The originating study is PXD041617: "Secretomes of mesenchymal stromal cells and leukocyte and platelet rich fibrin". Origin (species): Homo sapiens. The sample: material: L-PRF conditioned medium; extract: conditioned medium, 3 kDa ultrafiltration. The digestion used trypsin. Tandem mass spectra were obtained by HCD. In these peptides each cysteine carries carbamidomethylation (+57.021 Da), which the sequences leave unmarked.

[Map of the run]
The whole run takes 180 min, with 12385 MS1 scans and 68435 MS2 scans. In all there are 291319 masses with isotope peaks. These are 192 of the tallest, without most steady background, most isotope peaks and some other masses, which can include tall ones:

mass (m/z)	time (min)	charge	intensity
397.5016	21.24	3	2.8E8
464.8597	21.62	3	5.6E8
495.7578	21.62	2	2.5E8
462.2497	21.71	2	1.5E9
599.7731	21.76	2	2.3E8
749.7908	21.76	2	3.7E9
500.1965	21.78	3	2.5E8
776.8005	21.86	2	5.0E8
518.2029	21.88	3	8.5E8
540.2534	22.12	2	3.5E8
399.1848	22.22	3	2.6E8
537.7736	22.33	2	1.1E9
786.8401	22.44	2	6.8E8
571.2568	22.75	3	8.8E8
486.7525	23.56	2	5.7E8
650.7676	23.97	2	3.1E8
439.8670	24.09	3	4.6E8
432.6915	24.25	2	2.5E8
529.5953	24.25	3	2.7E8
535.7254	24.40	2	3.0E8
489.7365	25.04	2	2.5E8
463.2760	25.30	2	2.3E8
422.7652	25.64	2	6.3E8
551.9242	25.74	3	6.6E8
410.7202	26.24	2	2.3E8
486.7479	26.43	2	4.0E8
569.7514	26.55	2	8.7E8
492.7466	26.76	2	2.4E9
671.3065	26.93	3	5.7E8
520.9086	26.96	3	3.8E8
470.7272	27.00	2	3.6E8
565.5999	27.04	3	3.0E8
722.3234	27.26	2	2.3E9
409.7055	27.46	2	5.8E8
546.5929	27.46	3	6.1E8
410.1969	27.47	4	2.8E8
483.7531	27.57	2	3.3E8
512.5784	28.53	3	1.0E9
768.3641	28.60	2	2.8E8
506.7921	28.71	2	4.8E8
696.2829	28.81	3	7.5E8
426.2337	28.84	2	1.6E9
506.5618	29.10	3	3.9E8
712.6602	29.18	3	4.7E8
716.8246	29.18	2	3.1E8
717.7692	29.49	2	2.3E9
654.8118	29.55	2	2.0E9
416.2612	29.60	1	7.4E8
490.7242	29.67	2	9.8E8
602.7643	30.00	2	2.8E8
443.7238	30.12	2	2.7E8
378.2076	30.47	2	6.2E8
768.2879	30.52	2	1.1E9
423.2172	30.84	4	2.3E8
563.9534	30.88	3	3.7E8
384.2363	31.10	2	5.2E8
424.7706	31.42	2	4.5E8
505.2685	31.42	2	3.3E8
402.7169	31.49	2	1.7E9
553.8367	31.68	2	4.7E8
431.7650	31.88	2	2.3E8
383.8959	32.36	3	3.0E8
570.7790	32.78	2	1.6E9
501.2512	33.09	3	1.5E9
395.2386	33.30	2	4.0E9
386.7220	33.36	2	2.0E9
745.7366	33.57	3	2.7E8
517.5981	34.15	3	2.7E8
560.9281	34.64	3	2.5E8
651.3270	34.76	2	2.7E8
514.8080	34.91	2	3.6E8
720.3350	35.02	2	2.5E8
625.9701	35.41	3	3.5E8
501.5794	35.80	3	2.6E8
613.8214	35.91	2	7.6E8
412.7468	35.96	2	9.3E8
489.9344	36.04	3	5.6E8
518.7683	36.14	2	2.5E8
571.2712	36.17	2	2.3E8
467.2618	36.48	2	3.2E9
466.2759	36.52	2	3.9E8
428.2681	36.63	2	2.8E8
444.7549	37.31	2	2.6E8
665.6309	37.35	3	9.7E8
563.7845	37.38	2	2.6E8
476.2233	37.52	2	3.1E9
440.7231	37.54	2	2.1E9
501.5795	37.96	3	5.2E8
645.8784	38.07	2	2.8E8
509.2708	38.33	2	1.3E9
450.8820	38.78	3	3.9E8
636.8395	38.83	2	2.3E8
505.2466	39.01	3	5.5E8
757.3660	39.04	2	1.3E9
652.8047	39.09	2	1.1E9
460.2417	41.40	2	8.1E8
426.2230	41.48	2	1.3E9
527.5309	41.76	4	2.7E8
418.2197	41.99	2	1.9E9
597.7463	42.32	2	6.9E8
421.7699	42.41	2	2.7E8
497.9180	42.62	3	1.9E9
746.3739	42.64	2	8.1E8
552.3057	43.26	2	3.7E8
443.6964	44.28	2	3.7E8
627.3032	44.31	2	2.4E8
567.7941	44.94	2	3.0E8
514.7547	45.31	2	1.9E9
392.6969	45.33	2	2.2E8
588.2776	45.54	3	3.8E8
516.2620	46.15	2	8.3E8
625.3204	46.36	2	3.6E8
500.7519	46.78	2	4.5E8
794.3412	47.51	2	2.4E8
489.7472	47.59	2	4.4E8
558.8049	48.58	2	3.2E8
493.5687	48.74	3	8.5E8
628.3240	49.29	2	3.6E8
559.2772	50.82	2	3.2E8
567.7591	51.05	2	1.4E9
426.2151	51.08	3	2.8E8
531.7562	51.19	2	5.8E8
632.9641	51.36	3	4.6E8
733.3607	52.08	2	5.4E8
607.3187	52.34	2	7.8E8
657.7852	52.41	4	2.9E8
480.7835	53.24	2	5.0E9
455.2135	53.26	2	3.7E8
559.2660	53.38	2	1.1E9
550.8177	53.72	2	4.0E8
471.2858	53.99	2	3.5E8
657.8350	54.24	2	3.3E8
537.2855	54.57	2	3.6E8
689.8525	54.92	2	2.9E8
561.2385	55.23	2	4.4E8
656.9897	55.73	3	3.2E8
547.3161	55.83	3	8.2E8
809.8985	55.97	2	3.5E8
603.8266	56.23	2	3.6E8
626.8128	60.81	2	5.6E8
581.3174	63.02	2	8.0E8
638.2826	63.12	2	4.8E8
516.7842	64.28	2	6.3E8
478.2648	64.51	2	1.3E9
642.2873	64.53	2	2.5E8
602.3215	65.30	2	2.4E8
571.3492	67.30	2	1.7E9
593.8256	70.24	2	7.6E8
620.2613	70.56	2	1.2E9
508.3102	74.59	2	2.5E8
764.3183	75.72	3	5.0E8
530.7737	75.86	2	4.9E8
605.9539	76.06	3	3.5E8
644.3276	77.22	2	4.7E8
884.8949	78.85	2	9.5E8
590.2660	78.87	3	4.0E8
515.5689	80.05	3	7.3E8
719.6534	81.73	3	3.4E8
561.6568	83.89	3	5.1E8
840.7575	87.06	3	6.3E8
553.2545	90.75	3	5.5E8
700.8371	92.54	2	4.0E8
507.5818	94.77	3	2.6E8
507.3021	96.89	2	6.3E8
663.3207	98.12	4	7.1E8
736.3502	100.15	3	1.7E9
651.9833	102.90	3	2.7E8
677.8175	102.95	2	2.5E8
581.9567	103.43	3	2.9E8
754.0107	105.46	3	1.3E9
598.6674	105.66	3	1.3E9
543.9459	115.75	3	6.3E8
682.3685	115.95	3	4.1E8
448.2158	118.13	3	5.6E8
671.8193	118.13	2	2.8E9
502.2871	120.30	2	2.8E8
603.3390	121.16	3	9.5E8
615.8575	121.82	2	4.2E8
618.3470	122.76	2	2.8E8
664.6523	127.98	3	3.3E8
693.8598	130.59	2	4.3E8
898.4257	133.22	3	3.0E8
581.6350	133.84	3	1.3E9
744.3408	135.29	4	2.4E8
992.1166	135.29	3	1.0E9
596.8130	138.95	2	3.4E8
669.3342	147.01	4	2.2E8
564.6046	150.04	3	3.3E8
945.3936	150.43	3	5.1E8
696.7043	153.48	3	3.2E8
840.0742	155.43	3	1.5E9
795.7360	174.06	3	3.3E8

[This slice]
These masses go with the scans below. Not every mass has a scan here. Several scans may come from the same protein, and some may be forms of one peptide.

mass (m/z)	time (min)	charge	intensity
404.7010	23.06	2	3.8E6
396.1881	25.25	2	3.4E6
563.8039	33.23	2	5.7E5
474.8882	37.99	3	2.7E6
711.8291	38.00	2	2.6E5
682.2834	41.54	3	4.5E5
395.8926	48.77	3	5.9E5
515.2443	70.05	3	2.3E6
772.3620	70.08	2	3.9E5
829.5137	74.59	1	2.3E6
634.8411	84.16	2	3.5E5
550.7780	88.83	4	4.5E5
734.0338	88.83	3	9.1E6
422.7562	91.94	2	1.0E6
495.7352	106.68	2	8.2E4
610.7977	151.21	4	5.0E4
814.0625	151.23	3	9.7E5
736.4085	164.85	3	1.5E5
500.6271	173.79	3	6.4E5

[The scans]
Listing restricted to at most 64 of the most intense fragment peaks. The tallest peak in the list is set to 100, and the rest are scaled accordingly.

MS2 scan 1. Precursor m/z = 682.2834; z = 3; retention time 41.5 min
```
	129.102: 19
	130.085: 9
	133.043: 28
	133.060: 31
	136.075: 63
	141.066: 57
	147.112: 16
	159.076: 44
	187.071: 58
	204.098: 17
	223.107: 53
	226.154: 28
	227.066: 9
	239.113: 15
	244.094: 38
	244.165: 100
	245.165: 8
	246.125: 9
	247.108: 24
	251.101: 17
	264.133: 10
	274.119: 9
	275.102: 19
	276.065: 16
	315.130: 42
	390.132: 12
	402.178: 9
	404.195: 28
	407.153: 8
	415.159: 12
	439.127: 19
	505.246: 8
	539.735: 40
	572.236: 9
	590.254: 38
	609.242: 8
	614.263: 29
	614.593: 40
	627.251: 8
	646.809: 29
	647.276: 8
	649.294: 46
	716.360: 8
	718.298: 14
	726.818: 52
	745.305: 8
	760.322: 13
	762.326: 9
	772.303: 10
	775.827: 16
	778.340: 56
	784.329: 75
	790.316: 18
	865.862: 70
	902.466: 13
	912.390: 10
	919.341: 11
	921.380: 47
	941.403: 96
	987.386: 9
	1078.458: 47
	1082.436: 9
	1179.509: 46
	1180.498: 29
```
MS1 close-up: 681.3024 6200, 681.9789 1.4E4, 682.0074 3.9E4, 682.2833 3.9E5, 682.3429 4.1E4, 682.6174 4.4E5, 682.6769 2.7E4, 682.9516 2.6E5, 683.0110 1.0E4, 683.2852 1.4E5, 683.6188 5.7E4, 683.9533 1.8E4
Best match: ADQYDCITHYEGSTCPK
Reliability: 99%
From: Haptoglobin-related protein (HPR, P00739)
Fragment ions: y(1)-H2O (129.10) | y(1)-NH3 (130.09) | Imm-C(cam) (133.04) | Imm-Y (136.08) | y(1) (147.11) | a(2) (159.08) | b(2) (187.07) | y(2)-H2O (226.15) | internal-TH (239.11) | internal-DQ (244.09) | y(2) (244.17) | internal-DC (276.07) | b(3) (315.13) | internal-THY (402.18) | y(3) (404.20) | internal-DQY (407.15) | internal-YDC (439.13) | y(4) (505.25) | y(9) 2+ (539.74) | y(10) 2+ (590.25) | y(11) 2+ (646.81) | y(6) (649.29) | y(12)-NH3 2+ (718.30) | y(12) 2+ (726.82) | y(7)-H2O (760.32) | y(13)-NH3 2+ (775.83) | y(7) (778.34) | y(13) 2+ (784.33) | y(14) 2+ (865.86) | y(15)-NH3 2+ (921.38) | y(8) (941.40) | y(9) (1078.46) | y(10) (1179.51)

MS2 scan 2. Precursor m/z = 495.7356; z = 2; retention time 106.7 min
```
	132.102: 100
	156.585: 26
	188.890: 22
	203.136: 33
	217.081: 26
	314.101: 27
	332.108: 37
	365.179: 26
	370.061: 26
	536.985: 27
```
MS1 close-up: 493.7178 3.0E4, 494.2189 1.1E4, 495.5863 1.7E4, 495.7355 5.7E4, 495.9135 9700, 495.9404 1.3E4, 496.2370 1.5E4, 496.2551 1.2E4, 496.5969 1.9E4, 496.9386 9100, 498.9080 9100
Best match: DTDIVDEAI
Reliability: 99%
From: Actin-related protein 2/3 complex subunit 3 (ARPC3, O15145)
Fragment ions: y(1) (132.10) | y(2) (203.14) | b(2) (217.08) | b(3)-H2O (314.10) | b(3) (332.11)

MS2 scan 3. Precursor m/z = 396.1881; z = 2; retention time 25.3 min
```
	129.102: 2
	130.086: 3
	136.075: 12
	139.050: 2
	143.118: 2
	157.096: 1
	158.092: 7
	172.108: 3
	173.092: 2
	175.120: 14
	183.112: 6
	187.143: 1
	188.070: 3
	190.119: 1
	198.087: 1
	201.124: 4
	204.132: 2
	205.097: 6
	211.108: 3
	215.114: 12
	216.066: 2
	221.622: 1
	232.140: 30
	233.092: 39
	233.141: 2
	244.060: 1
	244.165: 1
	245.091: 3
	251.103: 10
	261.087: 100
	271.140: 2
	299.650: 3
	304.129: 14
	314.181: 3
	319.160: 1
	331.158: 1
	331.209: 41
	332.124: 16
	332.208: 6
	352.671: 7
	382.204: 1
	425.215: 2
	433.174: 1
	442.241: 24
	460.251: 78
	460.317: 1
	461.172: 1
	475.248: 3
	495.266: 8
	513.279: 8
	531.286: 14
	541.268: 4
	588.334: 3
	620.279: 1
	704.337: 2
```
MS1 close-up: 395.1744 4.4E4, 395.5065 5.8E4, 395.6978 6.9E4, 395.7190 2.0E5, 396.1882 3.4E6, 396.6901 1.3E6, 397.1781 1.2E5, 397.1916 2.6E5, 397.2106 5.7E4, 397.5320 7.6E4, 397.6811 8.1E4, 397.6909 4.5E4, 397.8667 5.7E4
Best match: N[Ammonia-loss]YAEVGR
Reliability: 75%
Other contenders: other [25%]
From: Haptoglobin-related protein (HPR, P00739), if the peptide is right
Fragment ions: internal-VG-CO (129.10) | Imm-Y (136.08) | internal-VG (157.10) | y(1)-NH3 (158.09) | y(1) (175.12) | y(2)-NH3 (215.11) | y(4)-H2O 2+ (221.62) | y(2) (232.14) | a(2) (233.09) | b(2)-NH3 (244.06) | b(2) (261.09) | a(3) (304.13) | y(3)-NH3 (314.18) | y(3) (331.21) | b(3) (332.12) | y(4)-H2O (442.24) | y(4) (460.25) | y(5)-H2O (513.28) | y(5) (531.29)

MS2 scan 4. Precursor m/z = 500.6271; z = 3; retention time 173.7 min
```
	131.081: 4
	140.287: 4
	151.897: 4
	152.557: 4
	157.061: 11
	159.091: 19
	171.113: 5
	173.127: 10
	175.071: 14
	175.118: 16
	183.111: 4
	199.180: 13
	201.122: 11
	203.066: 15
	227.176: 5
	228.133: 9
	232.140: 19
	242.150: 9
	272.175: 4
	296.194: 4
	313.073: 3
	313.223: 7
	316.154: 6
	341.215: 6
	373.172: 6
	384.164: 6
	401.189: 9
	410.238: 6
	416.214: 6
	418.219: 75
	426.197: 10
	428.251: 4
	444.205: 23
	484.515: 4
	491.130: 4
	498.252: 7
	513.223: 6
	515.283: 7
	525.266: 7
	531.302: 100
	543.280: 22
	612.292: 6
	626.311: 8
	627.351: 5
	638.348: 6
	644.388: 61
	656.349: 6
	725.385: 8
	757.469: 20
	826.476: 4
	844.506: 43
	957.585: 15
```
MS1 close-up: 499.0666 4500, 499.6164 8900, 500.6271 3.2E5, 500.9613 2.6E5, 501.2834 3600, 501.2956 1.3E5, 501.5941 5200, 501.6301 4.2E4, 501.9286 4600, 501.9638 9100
Best match: SDLGAVISLLLWGR
Reliability: 90%
From: Haptoglobin-related protein (HPR, P00739)
Fragment ions: Imm-W (159.09) | internal-LG (171.11) | internal-IS-CO (173.13) | a(2) (175.07) | y(1) (175.12) | internal-IS-H2O (183.11) | internal-LL-CO (199.18) | internal-IS (201.12) | b(2) (203.07) | internal-LL (227.18) | internal-GAV (228.13) | y(2) (232.14) | internal-LGA (242.15) | b(3) (316.15) | internal-LGAV (341.22) | b(4) (373.17) | y(3)-NH3 (401.19) | a(5) (416.21) | y(3) (418.22) | b(5)-H2O (426.20) | b(5) (444.21) | a(6) (515.28) | b(6)-H2O (525.27) | y(4) (531.30) | b(6) (543.28) | y(5)-NH3 (627.35) | b(7)-H2O (638.35) | y(5) (644.39) | b(7) (656.35) | b(8)-H2O (725.39) | y(6) (757.47) | y(7) (844.51) | y(8) (957.59)

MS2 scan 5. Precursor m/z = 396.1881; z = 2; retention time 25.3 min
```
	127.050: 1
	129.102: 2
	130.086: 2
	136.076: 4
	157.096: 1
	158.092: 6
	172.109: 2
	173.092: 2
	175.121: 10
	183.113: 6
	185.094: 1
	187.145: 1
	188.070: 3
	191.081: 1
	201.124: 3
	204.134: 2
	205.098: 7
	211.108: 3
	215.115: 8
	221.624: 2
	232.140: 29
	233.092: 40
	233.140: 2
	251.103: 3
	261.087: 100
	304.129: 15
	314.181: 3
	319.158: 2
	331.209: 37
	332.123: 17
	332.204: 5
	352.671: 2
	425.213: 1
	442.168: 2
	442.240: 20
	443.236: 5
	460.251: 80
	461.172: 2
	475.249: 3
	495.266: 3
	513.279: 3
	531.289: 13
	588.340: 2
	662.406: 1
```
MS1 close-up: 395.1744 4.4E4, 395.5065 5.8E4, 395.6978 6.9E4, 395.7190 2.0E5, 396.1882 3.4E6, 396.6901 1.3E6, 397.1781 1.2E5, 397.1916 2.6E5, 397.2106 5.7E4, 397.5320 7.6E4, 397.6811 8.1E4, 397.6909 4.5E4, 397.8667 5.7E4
Best match: N[Ammonia-loss]YAEVGR
Reliability: 75%
Other contenders: other [25%]
From: Haptoglobin-related protein (HPR, P00739), if the peptide is right
Fragment ions: internal-VG-CO (129.10) | Imm-Y (136.08) | internal-VG (157.10) | y(1)-NH3 (158.09) | y(1) (175.12) | y(2)-NH3 (215.12) | y(4)-H2O 2+ (221.62) | y(2) (232.14) | a(2) (233.09) | b(2) (261.09) | a(3) (304.13) | y(3)-NH3 (314.18) | y(3) (331.21) | b(3) (332.12) | y(4)-H2O (442.24) | y(4) (460.25) | y(5)-H2O (513.28) | y(5) (531.29)

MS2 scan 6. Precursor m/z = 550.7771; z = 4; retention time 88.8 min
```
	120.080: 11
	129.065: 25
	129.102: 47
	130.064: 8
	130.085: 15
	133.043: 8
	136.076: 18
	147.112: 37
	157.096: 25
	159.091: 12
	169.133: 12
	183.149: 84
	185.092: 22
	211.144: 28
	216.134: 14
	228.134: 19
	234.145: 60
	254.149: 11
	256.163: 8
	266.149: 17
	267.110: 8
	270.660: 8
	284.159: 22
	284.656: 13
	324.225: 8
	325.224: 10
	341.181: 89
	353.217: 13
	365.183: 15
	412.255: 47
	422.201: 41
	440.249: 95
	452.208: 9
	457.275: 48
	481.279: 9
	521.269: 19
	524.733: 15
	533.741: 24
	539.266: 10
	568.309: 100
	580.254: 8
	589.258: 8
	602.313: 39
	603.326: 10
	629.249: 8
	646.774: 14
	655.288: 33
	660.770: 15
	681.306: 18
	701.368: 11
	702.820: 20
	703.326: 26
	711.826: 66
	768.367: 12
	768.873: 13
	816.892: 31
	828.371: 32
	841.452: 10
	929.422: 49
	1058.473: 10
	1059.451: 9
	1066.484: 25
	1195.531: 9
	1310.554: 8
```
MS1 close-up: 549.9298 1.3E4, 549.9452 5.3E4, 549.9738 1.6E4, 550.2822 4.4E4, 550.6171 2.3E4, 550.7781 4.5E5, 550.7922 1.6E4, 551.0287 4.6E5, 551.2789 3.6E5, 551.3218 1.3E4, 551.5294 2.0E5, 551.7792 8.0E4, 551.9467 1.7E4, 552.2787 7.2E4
Best match: SPVGVQPILNEHTFCVGMSK
Reliability: 95%
From: Haptoglobin-related protein (HPR, P00739)
Fragment ions: Imm-F (120.08) | y(1)-H2O (129.10) | y(1)-NH3 (130.09) | Imm-C(cam) (133.04) | y(1) (147.11) | a(2) (157.10) | internal-PI-CO (183.15) | b(2) (185.09) | internal-PI (211.14) | y(2)-H2O (216.13) | internal-VQ (228.13) | y(2) (234.15) | internal-PVG (254.15) | a(3) (256.16) | b(3)-H2O (266.15) | internal-EH (267.11) | b(3) (284.16) | internal-PIL (324.23) | b(4) (341.18) | internal-PVGV (353.22) | y(3) (365.18) | a(5) (412.26) | y(4) (422.20) | b(5) (440.25) | internal-PVGVQ (481.28) | y(5) (521.27) | y(9)-H2O 2+ (524.73) | y(9) 2+ (533.74) | b(6) (568.31) | y(10)-H2O 2+ (589.26) | y(11)-NH3 2+ (646.77) | y(11) 2+ (655.29) | y(6) (681.31) | y(12)-H2O 2+ (702.82) | y(12)-H2O 2+ 13C (703.33) | y(12) 2+ (711.83) | y(13) 2+ (768.37) | y(13) 2+ 13C (768.87) | y(14) 2+ (816.89) | y(7) (828.37) | y(8) (929.42) | y(9) (1066.48) | y(10) (1195.53)

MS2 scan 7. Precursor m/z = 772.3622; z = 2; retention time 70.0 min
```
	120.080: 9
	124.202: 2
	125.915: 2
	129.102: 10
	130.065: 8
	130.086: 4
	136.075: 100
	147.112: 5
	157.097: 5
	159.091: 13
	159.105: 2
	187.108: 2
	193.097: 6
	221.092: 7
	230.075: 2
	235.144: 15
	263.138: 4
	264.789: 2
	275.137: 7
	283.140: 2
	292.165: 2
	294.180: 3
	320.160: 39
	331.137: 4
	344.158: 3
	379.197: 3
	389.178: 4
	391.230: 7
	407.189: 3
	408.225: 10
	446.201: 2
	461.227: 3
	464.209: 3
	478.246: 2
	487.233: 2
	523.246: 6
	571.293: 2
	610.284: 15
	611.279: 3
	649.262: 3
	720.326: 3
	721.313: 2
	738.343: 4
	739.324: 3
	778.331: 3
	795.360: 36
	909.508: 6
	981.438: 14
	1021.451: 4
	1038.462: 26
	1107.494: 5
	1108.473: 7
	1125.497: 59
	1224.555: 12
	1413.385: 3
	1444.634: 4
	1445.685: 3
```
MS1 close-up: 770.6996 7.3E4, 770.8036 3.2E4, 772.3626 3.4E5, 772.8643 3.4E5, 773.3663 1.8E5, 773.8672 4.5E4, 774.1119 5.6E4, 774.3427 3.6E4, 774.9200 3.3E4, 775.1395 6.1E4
Best match: VGYVSGWGQSDNFK
Reliability: 99%
From: Haptoglobin-related protein (HPR, P00739)
Fragment ions: Imm-F (120.08) | a(2) (129.10) | y(1)-NH3 (130.09) | Imm-Y (136.08) | y(1) (147.11) | b(2) (157.10) | Imm-W (159.09) | internal-VS (187.11) | internal-GY-CO (193.10) | internal-GY (221.09) | internal-DN (230.08) | internal-YV-CO (235.14) | internal-YV (263.14) | a(3) (292.17) | y(2) (294.18) | b(3) (320.16) | internal-SGW (331.14) | y(7)-H2O 2+ (389.18) | internal-GYVS (407.19) | y(3) (408.23) | y(4) (523.25) | y(5) (610.28) | y(6)-H2O (720.33) | y(6)-NH3 (721.31) | y(6) (738.34) | y(7)-NH3 (778.33) | y(7) (795.36) | y(8) (981.44) | y(9)-NH3 (1021.45) | y(9) (1038.46) | y(10)-H2O (1107.49) | y(10)-NH3 (1108.47) | y(10) (1125.50) | y(11) (1224.56) | y(13) (1444.63)

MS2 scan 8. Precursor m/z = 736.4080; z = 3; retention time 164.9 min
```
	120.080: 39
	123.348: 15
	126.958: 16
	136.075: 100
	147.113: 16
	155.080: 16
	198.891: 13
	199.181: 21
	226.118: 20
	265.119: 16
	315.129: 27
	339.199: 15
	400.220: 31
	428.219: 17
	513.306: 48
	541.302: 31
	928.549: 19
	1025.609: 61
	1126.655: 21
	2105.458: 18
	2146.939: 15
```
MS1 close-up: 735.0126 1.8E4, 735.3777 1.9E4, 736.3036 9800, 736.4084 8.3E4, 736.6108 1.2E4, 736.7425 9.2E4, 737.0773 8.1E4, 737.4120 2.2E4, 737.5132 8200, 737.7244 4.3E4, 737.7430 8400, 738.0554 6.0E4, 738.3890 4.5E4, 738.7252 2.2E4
Best match: AGADIIITYYTPQLLQWLK
Reliability: 90%
From: Delta-aminolevulinic acid dehydratase (ALAD, P13716)
Fragment ions: Imm-Y (136.08) | y(1) (147.11) | internal-PQ (226.12) | internal-TY (265.12) | b(4) (315.13) | internal-PQL (339.20) | a(5) (400.22) | b(5) (428.22) | y(8) 2+ (513.31) | b(6) (541.30) | y(7) (928.55) | y(8) (1025.61) | y(9) (1126.66)

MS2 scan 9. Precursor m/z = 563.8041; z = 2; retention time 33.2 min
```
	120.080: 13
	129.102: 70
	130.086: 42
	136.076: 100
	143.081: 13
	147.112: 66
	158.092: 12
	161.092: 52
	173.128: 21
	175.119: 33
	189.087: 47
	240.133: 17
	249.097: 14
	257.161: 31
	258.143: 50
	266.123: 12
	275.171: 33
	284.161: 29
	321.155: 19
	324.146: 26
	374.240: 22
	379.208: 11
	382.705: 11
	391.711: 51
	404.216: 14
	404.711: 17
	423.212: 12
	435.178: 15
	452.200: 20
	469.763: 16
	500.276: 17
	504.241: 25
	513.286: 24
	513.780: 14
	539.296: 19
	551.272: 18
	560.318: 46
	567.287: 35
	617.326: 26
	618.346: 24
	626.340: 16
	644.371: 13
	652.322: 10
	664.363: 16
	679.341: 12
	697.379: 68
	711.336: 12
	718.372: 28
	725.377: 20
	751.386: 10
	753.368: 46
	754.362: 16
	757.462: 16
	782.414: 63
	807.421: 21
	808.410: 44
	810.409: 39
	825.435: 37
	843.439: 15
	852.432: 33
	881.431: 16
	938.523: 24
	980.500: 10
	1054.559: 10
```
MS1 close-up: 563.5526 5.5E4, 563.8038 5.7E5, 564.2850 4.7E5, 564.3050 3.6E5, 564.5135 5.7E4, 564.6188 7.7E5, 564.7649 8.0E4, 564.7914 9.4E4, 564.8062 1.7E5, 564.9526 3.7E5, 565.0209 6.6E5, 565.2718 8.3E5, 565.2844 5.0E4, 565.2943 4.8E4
Best match: TSIQHWVQK
Reliability: 99%
From: Haptoglobin-related protein (HPR, P00739)
Fragment ions: y(1)-H2O (129.10) | y(1)-NH3 (130.09) | y(1) (147.11) | a(2) (161.09) | b(2) (189.09) | y(2)-H2O (257.16) | y(2)-NH3 (258.14) | internal-QH (266.12) | y(2) (275.17) | b(3)-H2O (284.16) | internal-HW (324.15) | y(3) (374.24) | internal-IQH (379.21) | y(6)-NH3 2+ (404.71) | internal-HWV (423.21) | internal-QHW (452.20) | y(7) 2+ (469.76) | a(5) (539.30) | internal-QHWV (551.27) | y(4) (560.32) | b(5) (567.29) | y(5) (697.38) | a(6) (725.38) | b(6) (753.37) | y(6)-NH3 (808.41) | y(6) (825.44) | b(7) (852.43) | y(7) (938.52) | b(8) (980.50)

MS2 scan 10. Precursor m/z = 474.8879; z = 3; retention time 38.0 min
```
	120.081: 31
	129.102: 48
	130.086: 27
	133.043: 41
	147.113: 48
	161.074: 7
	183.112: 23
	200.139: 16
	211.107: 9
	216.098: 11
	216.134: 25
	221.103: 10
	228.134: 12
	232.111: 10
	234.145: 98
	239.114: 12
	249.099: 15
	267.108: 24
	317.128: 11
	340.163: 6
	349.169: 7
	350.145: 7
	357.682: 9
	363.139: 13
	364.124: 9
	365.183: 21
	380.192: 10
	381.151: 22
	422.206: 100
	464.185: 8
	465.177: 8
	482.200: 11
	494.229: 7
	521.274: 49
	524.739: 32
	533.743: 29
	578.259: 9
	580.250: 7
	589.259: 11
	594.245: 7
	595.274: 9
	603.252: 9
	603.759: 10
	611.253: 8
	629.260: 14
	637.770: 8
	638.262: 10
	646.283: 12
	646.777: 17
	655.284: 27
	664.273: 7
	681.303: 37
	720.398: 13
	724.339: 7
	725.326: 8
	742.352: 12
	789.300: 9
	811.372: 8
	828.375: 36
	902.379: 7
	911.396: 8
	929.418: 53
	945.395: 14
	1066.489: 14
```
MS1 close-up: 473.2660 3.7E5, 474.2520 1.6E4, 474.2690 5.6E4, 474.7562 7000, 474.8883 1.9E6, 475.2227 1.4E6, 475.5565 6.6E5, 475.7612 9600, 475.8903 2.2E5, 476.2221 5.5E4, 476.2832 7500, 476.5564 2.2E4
Compared with scan 6, the neutral mass is about 777.44 Da lighter. Recurring here: that scan's y(4), y(5), y(6), y(7), y(8), y(9), y(9) 2+ and y(11) 2+.
Best match: LNEHTFCVGMSK
Reliability: 99%
From: Haptoglobin-related protein (HPR, P00739)
Fragment ions: Imm-F (120.08) | y(1)-H2O (129.10) | y(1)-NH3 (130.09) | Imm-C(cam) (133.04) | y(1) (147.11) | a(2) (200.14) | b(2)-NH3 (211.11) | y(2)-H2O (216.13) | internal-HT-H2O (221.10) | b(2) (228.13) | y(2) (234.15) | internal-HT (239.11) | internal-EH-H2O (249.10) | internal-EH (267.11) | internal-CVG (317.13) | internal-NEH-H2O (363.14) | y(3) (365.18) | internal-NEH (381.15) | y(4) (422.21) | internal-NEHT (482.20) | b(4) (494.23) | y(5) (521.27) | y(9)-H2O 2+ (524.74) | y(9) 2+ (533.74) | b(5)-NH3 (578.26) | y(10)-H2O 2+ (589.26) | y(11)-H2O 2+ (646.28) | y(11)-NH3 2+ (646.78) | y(11) 2+ (655.28) | y(6)-NH3 (664.27) | y(6) (681.30) | b(6)-H2O (724.34) | b(6)-NH3 (725.33) | b(6) (742.35) | y(7) (828.38) | b(7) (902.38) | y(8) (929.42) | y(9) (1066.49)

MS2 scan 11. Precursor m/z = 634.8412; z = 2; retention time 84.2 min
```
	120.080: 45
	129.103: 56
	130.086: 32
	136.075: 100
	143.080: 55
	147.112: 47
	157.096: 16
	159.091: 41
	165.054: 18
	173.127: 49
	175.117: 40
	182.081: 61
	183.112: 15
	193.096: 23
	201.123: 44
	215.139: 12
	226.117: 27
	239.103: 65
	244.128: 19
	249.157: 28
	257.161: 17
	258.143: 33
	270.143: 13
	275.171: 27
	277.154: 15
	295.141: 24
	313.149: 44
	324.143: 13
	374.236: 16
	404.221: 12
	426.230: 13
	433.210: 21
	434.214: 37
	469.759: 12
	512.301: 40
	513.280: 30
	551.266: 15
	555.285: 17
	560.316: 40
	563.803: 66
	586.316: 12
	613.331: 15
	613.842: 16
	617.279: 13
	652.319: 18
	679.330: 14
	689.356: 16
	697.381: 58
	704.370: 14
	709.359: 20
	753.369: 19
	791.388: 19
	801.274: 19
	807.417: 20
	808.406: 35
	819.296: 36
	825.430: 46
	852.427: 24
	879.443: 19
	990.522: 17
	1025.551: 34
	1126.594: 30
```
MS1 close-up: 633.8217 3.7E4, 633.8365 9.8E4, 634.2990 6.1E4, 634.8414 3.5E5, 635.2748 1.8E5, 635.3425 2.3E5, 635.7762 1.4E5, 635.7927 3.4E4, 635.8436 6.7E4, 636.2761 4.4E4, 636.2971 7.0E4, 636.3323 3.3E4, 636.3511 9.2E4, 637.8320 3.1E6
Against scan 9, the neutral mass is about 142.07 Da heavier. The peaks in common include that scan's y(1), y(2), y(3), y(4), y(5), y(6) and y(7) 2+. Moved by the same mass: that scan's b(5) to 709.36 (b(6) here).
Best match: [Carbamyl]-VTSIQHWVQK
Reliability: 90%
From: Haptoglobin-related protein (HPR, P00739)
Fragment ions: y(1)-H2O (129.10) | y(1)-NH3 (130.09) | b(1) (143.08) | y(1) (147.11) | Imm-W (159.09) | internal-SI-CO (173.13) | internal-SI-H2O (183.11) | internal-SI (201.12) | b(2)-H2O (226.12) | b(2) (244.13) | y(2)-H2O (257.16) | y(2)-NH3 (258.14) | y(2) (275.17) | b(3)-H2O (313.15) | internal-HW (324.14) | y(3) (374.24) | b(4)-H2O (426.23) | y(7) 2+ (469.76) | y(8) 2+ (513.28) | internal-QHWV (551.27) | y(9)-NH3 2+ (555.29) | y(4) (560.32) | y(9) 2+ (563.80) | y(5) (697.38) | b(6) (709.36) | y(6)-NH3 (808.41) | y(6) (825.43) | y(8) (1025.55) | y(9) (1126.59)

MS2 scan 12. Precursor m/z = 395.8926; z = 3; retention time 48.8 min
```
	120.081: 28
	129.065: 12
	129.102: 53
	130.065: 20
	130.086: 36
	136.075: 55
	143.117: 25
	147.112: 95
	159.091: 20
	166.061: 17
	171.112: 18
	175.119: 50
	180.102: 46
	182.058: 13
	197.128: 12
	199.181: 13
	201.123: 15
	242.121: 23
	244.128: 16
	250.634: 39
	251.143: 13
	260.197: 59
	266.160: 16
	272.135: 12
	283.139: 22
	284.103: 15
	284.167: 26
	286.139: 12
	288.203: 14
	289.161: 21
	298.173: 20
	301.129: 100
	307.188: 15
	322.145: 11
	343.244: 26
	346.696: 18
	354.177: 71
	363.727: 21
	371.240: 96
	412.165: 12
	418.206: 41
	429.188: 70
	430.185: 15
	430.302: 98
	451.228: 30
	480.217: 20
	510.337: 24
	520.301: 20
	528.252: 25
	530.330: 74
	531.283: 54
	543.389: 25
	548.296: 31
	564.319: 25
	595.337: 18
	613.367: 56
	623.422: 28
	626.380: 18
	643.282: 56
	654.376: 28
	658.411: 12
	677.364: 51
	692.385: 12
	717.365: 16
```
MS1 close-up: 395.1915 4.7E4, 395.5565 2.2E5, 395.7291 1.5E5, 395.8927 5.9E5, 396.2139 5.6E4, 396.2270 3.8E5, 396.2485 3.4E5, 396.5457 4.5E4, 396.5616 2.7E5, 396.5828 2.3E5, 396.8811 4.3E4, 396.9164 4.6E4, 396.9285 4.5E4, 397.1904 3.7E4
Best match: YHQVDIGLIK
Reliability: 99%
From: Haptoglobin-related protein (HPR, P00739)
Fragment ions: y(1)-H2O (129.10) | y(1)-NH3 (130.09) | Imm-Y (136.08) | y(1) (147.11) | y(2) (260.20) | internal-DIG (286.14) | b(2) (301.13) | b(5) 2+ (322.15) | b(3)-NH3 (412.17) | b(3) (429.19) | y(4) (430.30) | internal-HQVD (480.22) | b(4) (528.25) | y(5) (543.39) | b(5) (643.28) | y(6) (658.41)

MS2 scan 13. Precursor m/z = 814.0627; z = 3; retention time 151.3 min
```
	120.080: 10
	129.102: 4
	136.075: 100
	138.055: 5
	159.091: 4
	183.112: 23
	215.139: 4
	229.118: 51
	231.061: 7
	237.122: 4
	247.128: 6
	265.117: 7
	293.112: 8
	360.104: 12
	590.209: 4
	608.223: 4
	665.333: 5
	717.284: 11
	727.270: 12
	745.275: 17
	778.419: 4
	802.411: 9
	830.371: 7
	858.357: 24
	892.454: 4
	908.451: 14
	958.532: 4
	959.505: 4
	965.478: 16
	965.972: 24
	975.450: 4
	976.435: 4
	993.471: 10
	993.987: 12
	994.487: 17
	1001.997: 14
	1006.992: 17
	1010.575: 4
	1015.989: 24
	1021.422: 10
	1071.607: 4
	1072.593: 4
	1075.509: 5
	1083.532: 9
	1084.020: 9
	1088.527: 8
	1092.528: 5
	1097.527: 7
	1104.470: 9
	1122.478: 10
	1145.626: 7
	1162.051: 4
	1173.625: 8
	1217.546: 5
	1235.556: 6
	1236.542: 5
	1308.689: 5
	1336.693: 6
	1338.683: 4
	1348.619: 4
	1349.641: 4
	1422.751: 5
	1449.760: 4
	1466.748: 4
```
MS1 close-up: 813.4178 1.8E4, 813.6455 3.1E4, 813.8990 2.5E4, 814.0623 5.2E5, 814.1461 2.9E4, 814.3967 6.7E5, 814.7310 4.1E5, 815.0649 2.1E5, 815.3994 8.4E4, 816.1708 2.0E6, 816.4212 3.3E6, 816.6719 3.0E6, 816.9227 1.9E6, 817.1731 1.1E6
Best match: DDEFTHLYTLIVRPDNTYEV
Reliability: 99%
From: Calreticulin (CALR, P27797)
Fragment ions: Imm-F (120.08) | Imm-Y (136.08) | internal-TL (215.14) | y(2)-H2O (229.12) | b(2) (231.06) | internal-YT-CO (237.12) | y(2) (247.13) | internal-YT (265.12) | internal-YE (293.11) | b(3) (360.10) | b(5)-H2O (590.21) | b(5) (608.22) | a(6) (717.28) | b(6)-H2O (727.27) | b(6) (745.28) | b(13) 2+ (802.41) | a(7) (830.37) | b(7) (858.36) | b(15) 2+ (908.45) | b(16) 2+ (965.48) | b(16) 2+ 13C (965.97) | y(8)-H2O (975.45) | y(8)-NH3 (976.44) | y(8) (993.47) | b(17)-H2O 2+ (1006.99) | b(17) 2+ (1015.99) | b(8) (1021.42) | y(9)-NH3 (1075.51) | b(18)-H2O 2+ (1088.53) | y(9) (1092.53) | b(18) 2+ (1097.53) | b(9)-H2O (1104.47) | b(9) (1122.48) | b(19) 2+ (1162.05) | b(10)-H2O (1217.55) | b(10) (1235.56) | b(11) (1348.62)

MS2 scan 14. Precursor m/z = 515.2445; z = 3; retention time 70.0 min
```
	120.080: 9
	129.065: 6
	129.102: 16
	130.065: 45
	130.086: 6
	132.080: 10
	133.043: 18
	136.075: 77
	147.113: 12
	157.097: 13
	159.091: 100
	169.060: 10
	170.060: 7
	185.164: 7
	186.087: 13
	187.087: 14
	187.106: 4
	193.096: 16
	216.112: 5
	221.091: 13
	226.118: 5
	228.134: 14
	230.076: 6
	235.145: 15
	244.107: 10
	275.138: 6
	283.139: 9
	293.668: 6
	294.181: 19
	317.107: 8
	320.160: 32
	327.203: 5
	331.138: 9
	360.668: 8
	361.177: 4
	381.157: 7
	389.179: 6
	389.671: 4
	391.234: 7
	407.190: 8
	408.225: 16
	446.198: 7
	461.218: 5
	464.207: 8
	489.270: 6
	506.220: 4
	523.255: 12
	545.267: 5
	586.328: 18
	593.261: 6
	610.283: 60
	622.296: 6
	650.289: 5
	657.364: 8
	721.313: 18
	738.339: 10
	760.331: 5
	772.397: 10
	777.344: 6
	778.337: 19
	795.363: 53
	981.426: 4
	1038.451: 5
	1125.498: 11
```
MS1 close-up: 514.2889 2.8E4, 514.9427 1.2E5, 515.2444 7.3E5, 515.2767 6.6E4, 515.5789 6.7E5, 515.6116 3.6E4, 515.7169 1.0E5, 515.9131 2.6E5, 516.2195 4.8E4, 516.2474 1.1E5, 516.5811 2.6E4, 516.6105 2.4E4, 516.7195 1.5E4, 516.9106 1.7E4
Same neutral mass as scan 7, at another charge and at about the same time. Shared peaks include that scan's y(2), y(3), y(4), y(5), y(6), y(7), y(9) and y(10).
Best match: VGYVSGWGQSDNFK
Reliability: 99%
From: Haptoglobin-related protein (HPR, P00739)
Fragment ions: Imm-F (120.08) | a(2) (129.10) | y(1)-NH3 (130.09) | Imm-Y (136.08) | y(1) (147.11) | b(2) (157.10) | Imm-W (159.09) | internal-GQ (186.09) | internal-VS (187.11) | internal-GY-CO (193.10) | internal-GW-CO (216.11) | internal-GY (221.09) | internal-DN (230.08) | internal-GW (244.11) | y(2) (294.18) | internal-SDN (317.11) | b(3) (320.16) | internal-SGW (331.14) | y(6)-H2O 2+ (360.67) | y(7)-H2O 2+ (389.18) | y(7)-NH3 2+ (389.67) | internal-GYVS (407.19) | y(3) (408.23) | y(4)-NH3 (506.22) | y(4) (523.26) | b(6)-H2O (545.27) | y(5)-NH3 (593.26) | y(5) (610.28) | y(6)-NH3 (721.31) | y(6) (738.34) | y(7)-H2O (777.34) | y(7)-NH3 (778.34) | y(7) (795.36) | y(9) (1038.45) | y(10) (1125.50)

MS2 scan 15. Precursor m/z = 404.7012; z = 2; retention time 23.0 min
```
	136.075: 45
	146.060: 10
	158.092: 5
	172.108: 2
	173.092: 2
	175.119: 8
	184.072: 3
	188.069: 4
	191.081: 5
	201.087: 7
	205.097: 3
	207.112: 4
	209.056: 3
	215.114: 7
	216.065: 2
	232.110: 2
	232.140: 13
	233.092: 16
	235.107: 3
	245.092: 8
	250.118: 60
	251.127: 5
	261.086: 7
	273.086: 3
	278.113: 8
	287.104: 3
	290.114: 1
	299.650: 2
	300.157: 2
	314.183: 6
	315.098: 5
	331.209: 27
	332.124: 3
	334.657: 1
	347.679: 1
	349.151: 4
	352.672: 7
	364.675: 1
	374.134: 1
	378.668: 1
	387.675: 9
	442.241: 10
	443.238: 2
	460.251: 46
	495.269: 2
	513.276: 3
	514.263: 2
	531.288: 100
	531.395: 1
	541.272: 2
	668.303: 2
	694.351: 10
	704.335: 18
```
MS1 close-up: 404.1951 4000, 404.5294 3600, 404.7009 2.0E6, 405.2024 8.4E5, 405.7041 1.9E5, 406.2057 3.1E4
Best match: NYAEVGR
Reliability: 99%
From: Haptoglobin-related protein (HPR, P00739)
Fragment ions: Imm-Y (136.08) | y(1)-NH3 (158.09) | internal-AE-CO (173.09) | y(1) (175.12) | internal-AE (201.09) | internal-YA-CO (207.11) | y(2)-NH3 (215.11) | y(2) (232.14) | internal-YA (235.11) | a(2) (250.12) | b(2)-NH3 (261.09) | b(2) (278.11) | internal-AEV (300.16) | y(3)-NH3 (314.18) | y(3) (331.21) | b(3)-NH3 (332.12) | y(6) 2+ (347.68) | b(3) (349.15) | y(4)-H2O (442.24) | y(4) (460.25) | y(5)-H2O (513.28) | y(5)-NH3 (514.26) | y(5) (531.29) | y(6) (694.35)

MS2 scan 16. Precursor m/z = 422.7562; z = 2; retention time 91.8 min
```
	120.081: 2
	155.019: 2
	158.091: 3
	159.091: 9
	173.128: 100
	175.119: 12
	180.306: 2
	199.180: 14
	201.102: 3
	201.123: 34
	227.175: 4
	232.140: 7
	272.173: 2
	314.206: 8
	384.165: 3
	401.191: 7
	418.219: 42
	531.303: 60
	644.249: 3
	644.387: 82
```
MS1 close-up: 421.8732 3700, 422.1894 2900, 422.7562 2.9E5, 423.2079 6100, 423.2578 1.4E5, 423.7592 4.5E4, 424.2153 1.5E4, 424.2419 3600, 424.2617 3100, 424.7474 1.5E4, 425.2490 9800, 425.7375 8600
Against scan 4, this peptide measures about 655.36 Da lighter. The peaks in common include scan 4's y(1), y(2), y(3), y(4) and y(5).
Best match: SLLLWGR
Reliability: 99%
From: Haptoglobin-related protein (HPR, P00739)
Fragment ions: y(1)-NH3 (158.09) | Imm-W (159.09) | a(2) (173.13) | y(1) (175.12) | internal-LL-CO (199.18) | b(2) (201.12) | internal-LL (227.18) | y(2) (232.14) | b(3) (314.21) | y(3)-NH3 (401.19) | y(3) (418.22) | y(4) (531.30) | y(5) (644.39)

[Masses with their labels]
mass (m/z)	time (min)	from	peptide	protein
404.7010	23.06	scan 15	NYAEVGR	HPR
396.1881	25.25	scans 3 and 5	N[Ammonia-loss]YAEVGR (uncertain)	HPR, if the peptide is right
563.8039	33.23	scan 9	TSIQHWVQK	HPR
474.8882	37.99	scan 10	LNEHTFCVGMSK	HPR
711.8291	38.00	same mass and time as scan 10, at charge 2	LNEHTFCVGMSK	HPR
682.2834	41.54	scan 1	ADQYDCITHYEGSTCPK	HPR
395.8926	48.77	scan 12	YHQVDIGLIK	HPR
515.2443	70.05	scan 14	VGYVSGWGQSDNFK	HPR
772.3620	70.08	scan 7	VGYVSGWGQSDNFK	HPR
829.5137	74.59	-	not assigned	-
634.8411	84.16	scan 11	[Carbamyl]-VTSIQHWVQK	HPR
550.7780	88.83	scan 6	SPVGVQPILNEHTFCVGMSK	HPR
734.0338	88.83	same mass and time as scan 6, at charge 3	SPVGVQPILNEHTFCVGMSK	HPR
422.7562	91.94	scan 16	SLLLWGR	HPR
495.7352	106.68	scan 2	DTDIVDEAI	ARPC3
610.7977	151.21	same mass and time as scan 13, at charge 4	DDEFTHLYTLIVRPDNTYEV	CALR
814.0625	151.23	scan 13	DDEFTHLYTLIVRPDNTYEV	CALR
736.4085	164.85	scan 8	AGADIIITYYTPQLLQWLK	ALAD
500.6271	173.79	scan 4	SDLGAVISLLLWGR	HPR

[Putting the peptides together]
- Scans 1, 4, 6, 7, 9, 10, 11, 12, 14, 15 and 16: 10 peptides of Haptoglobin-related protein (HPR, P00739). These scans cover residues 2-15, 184-193, 213-233, 246-262, 268-287 and 334-343 of its 348 residues. Scans 3 and 5 may belong here too.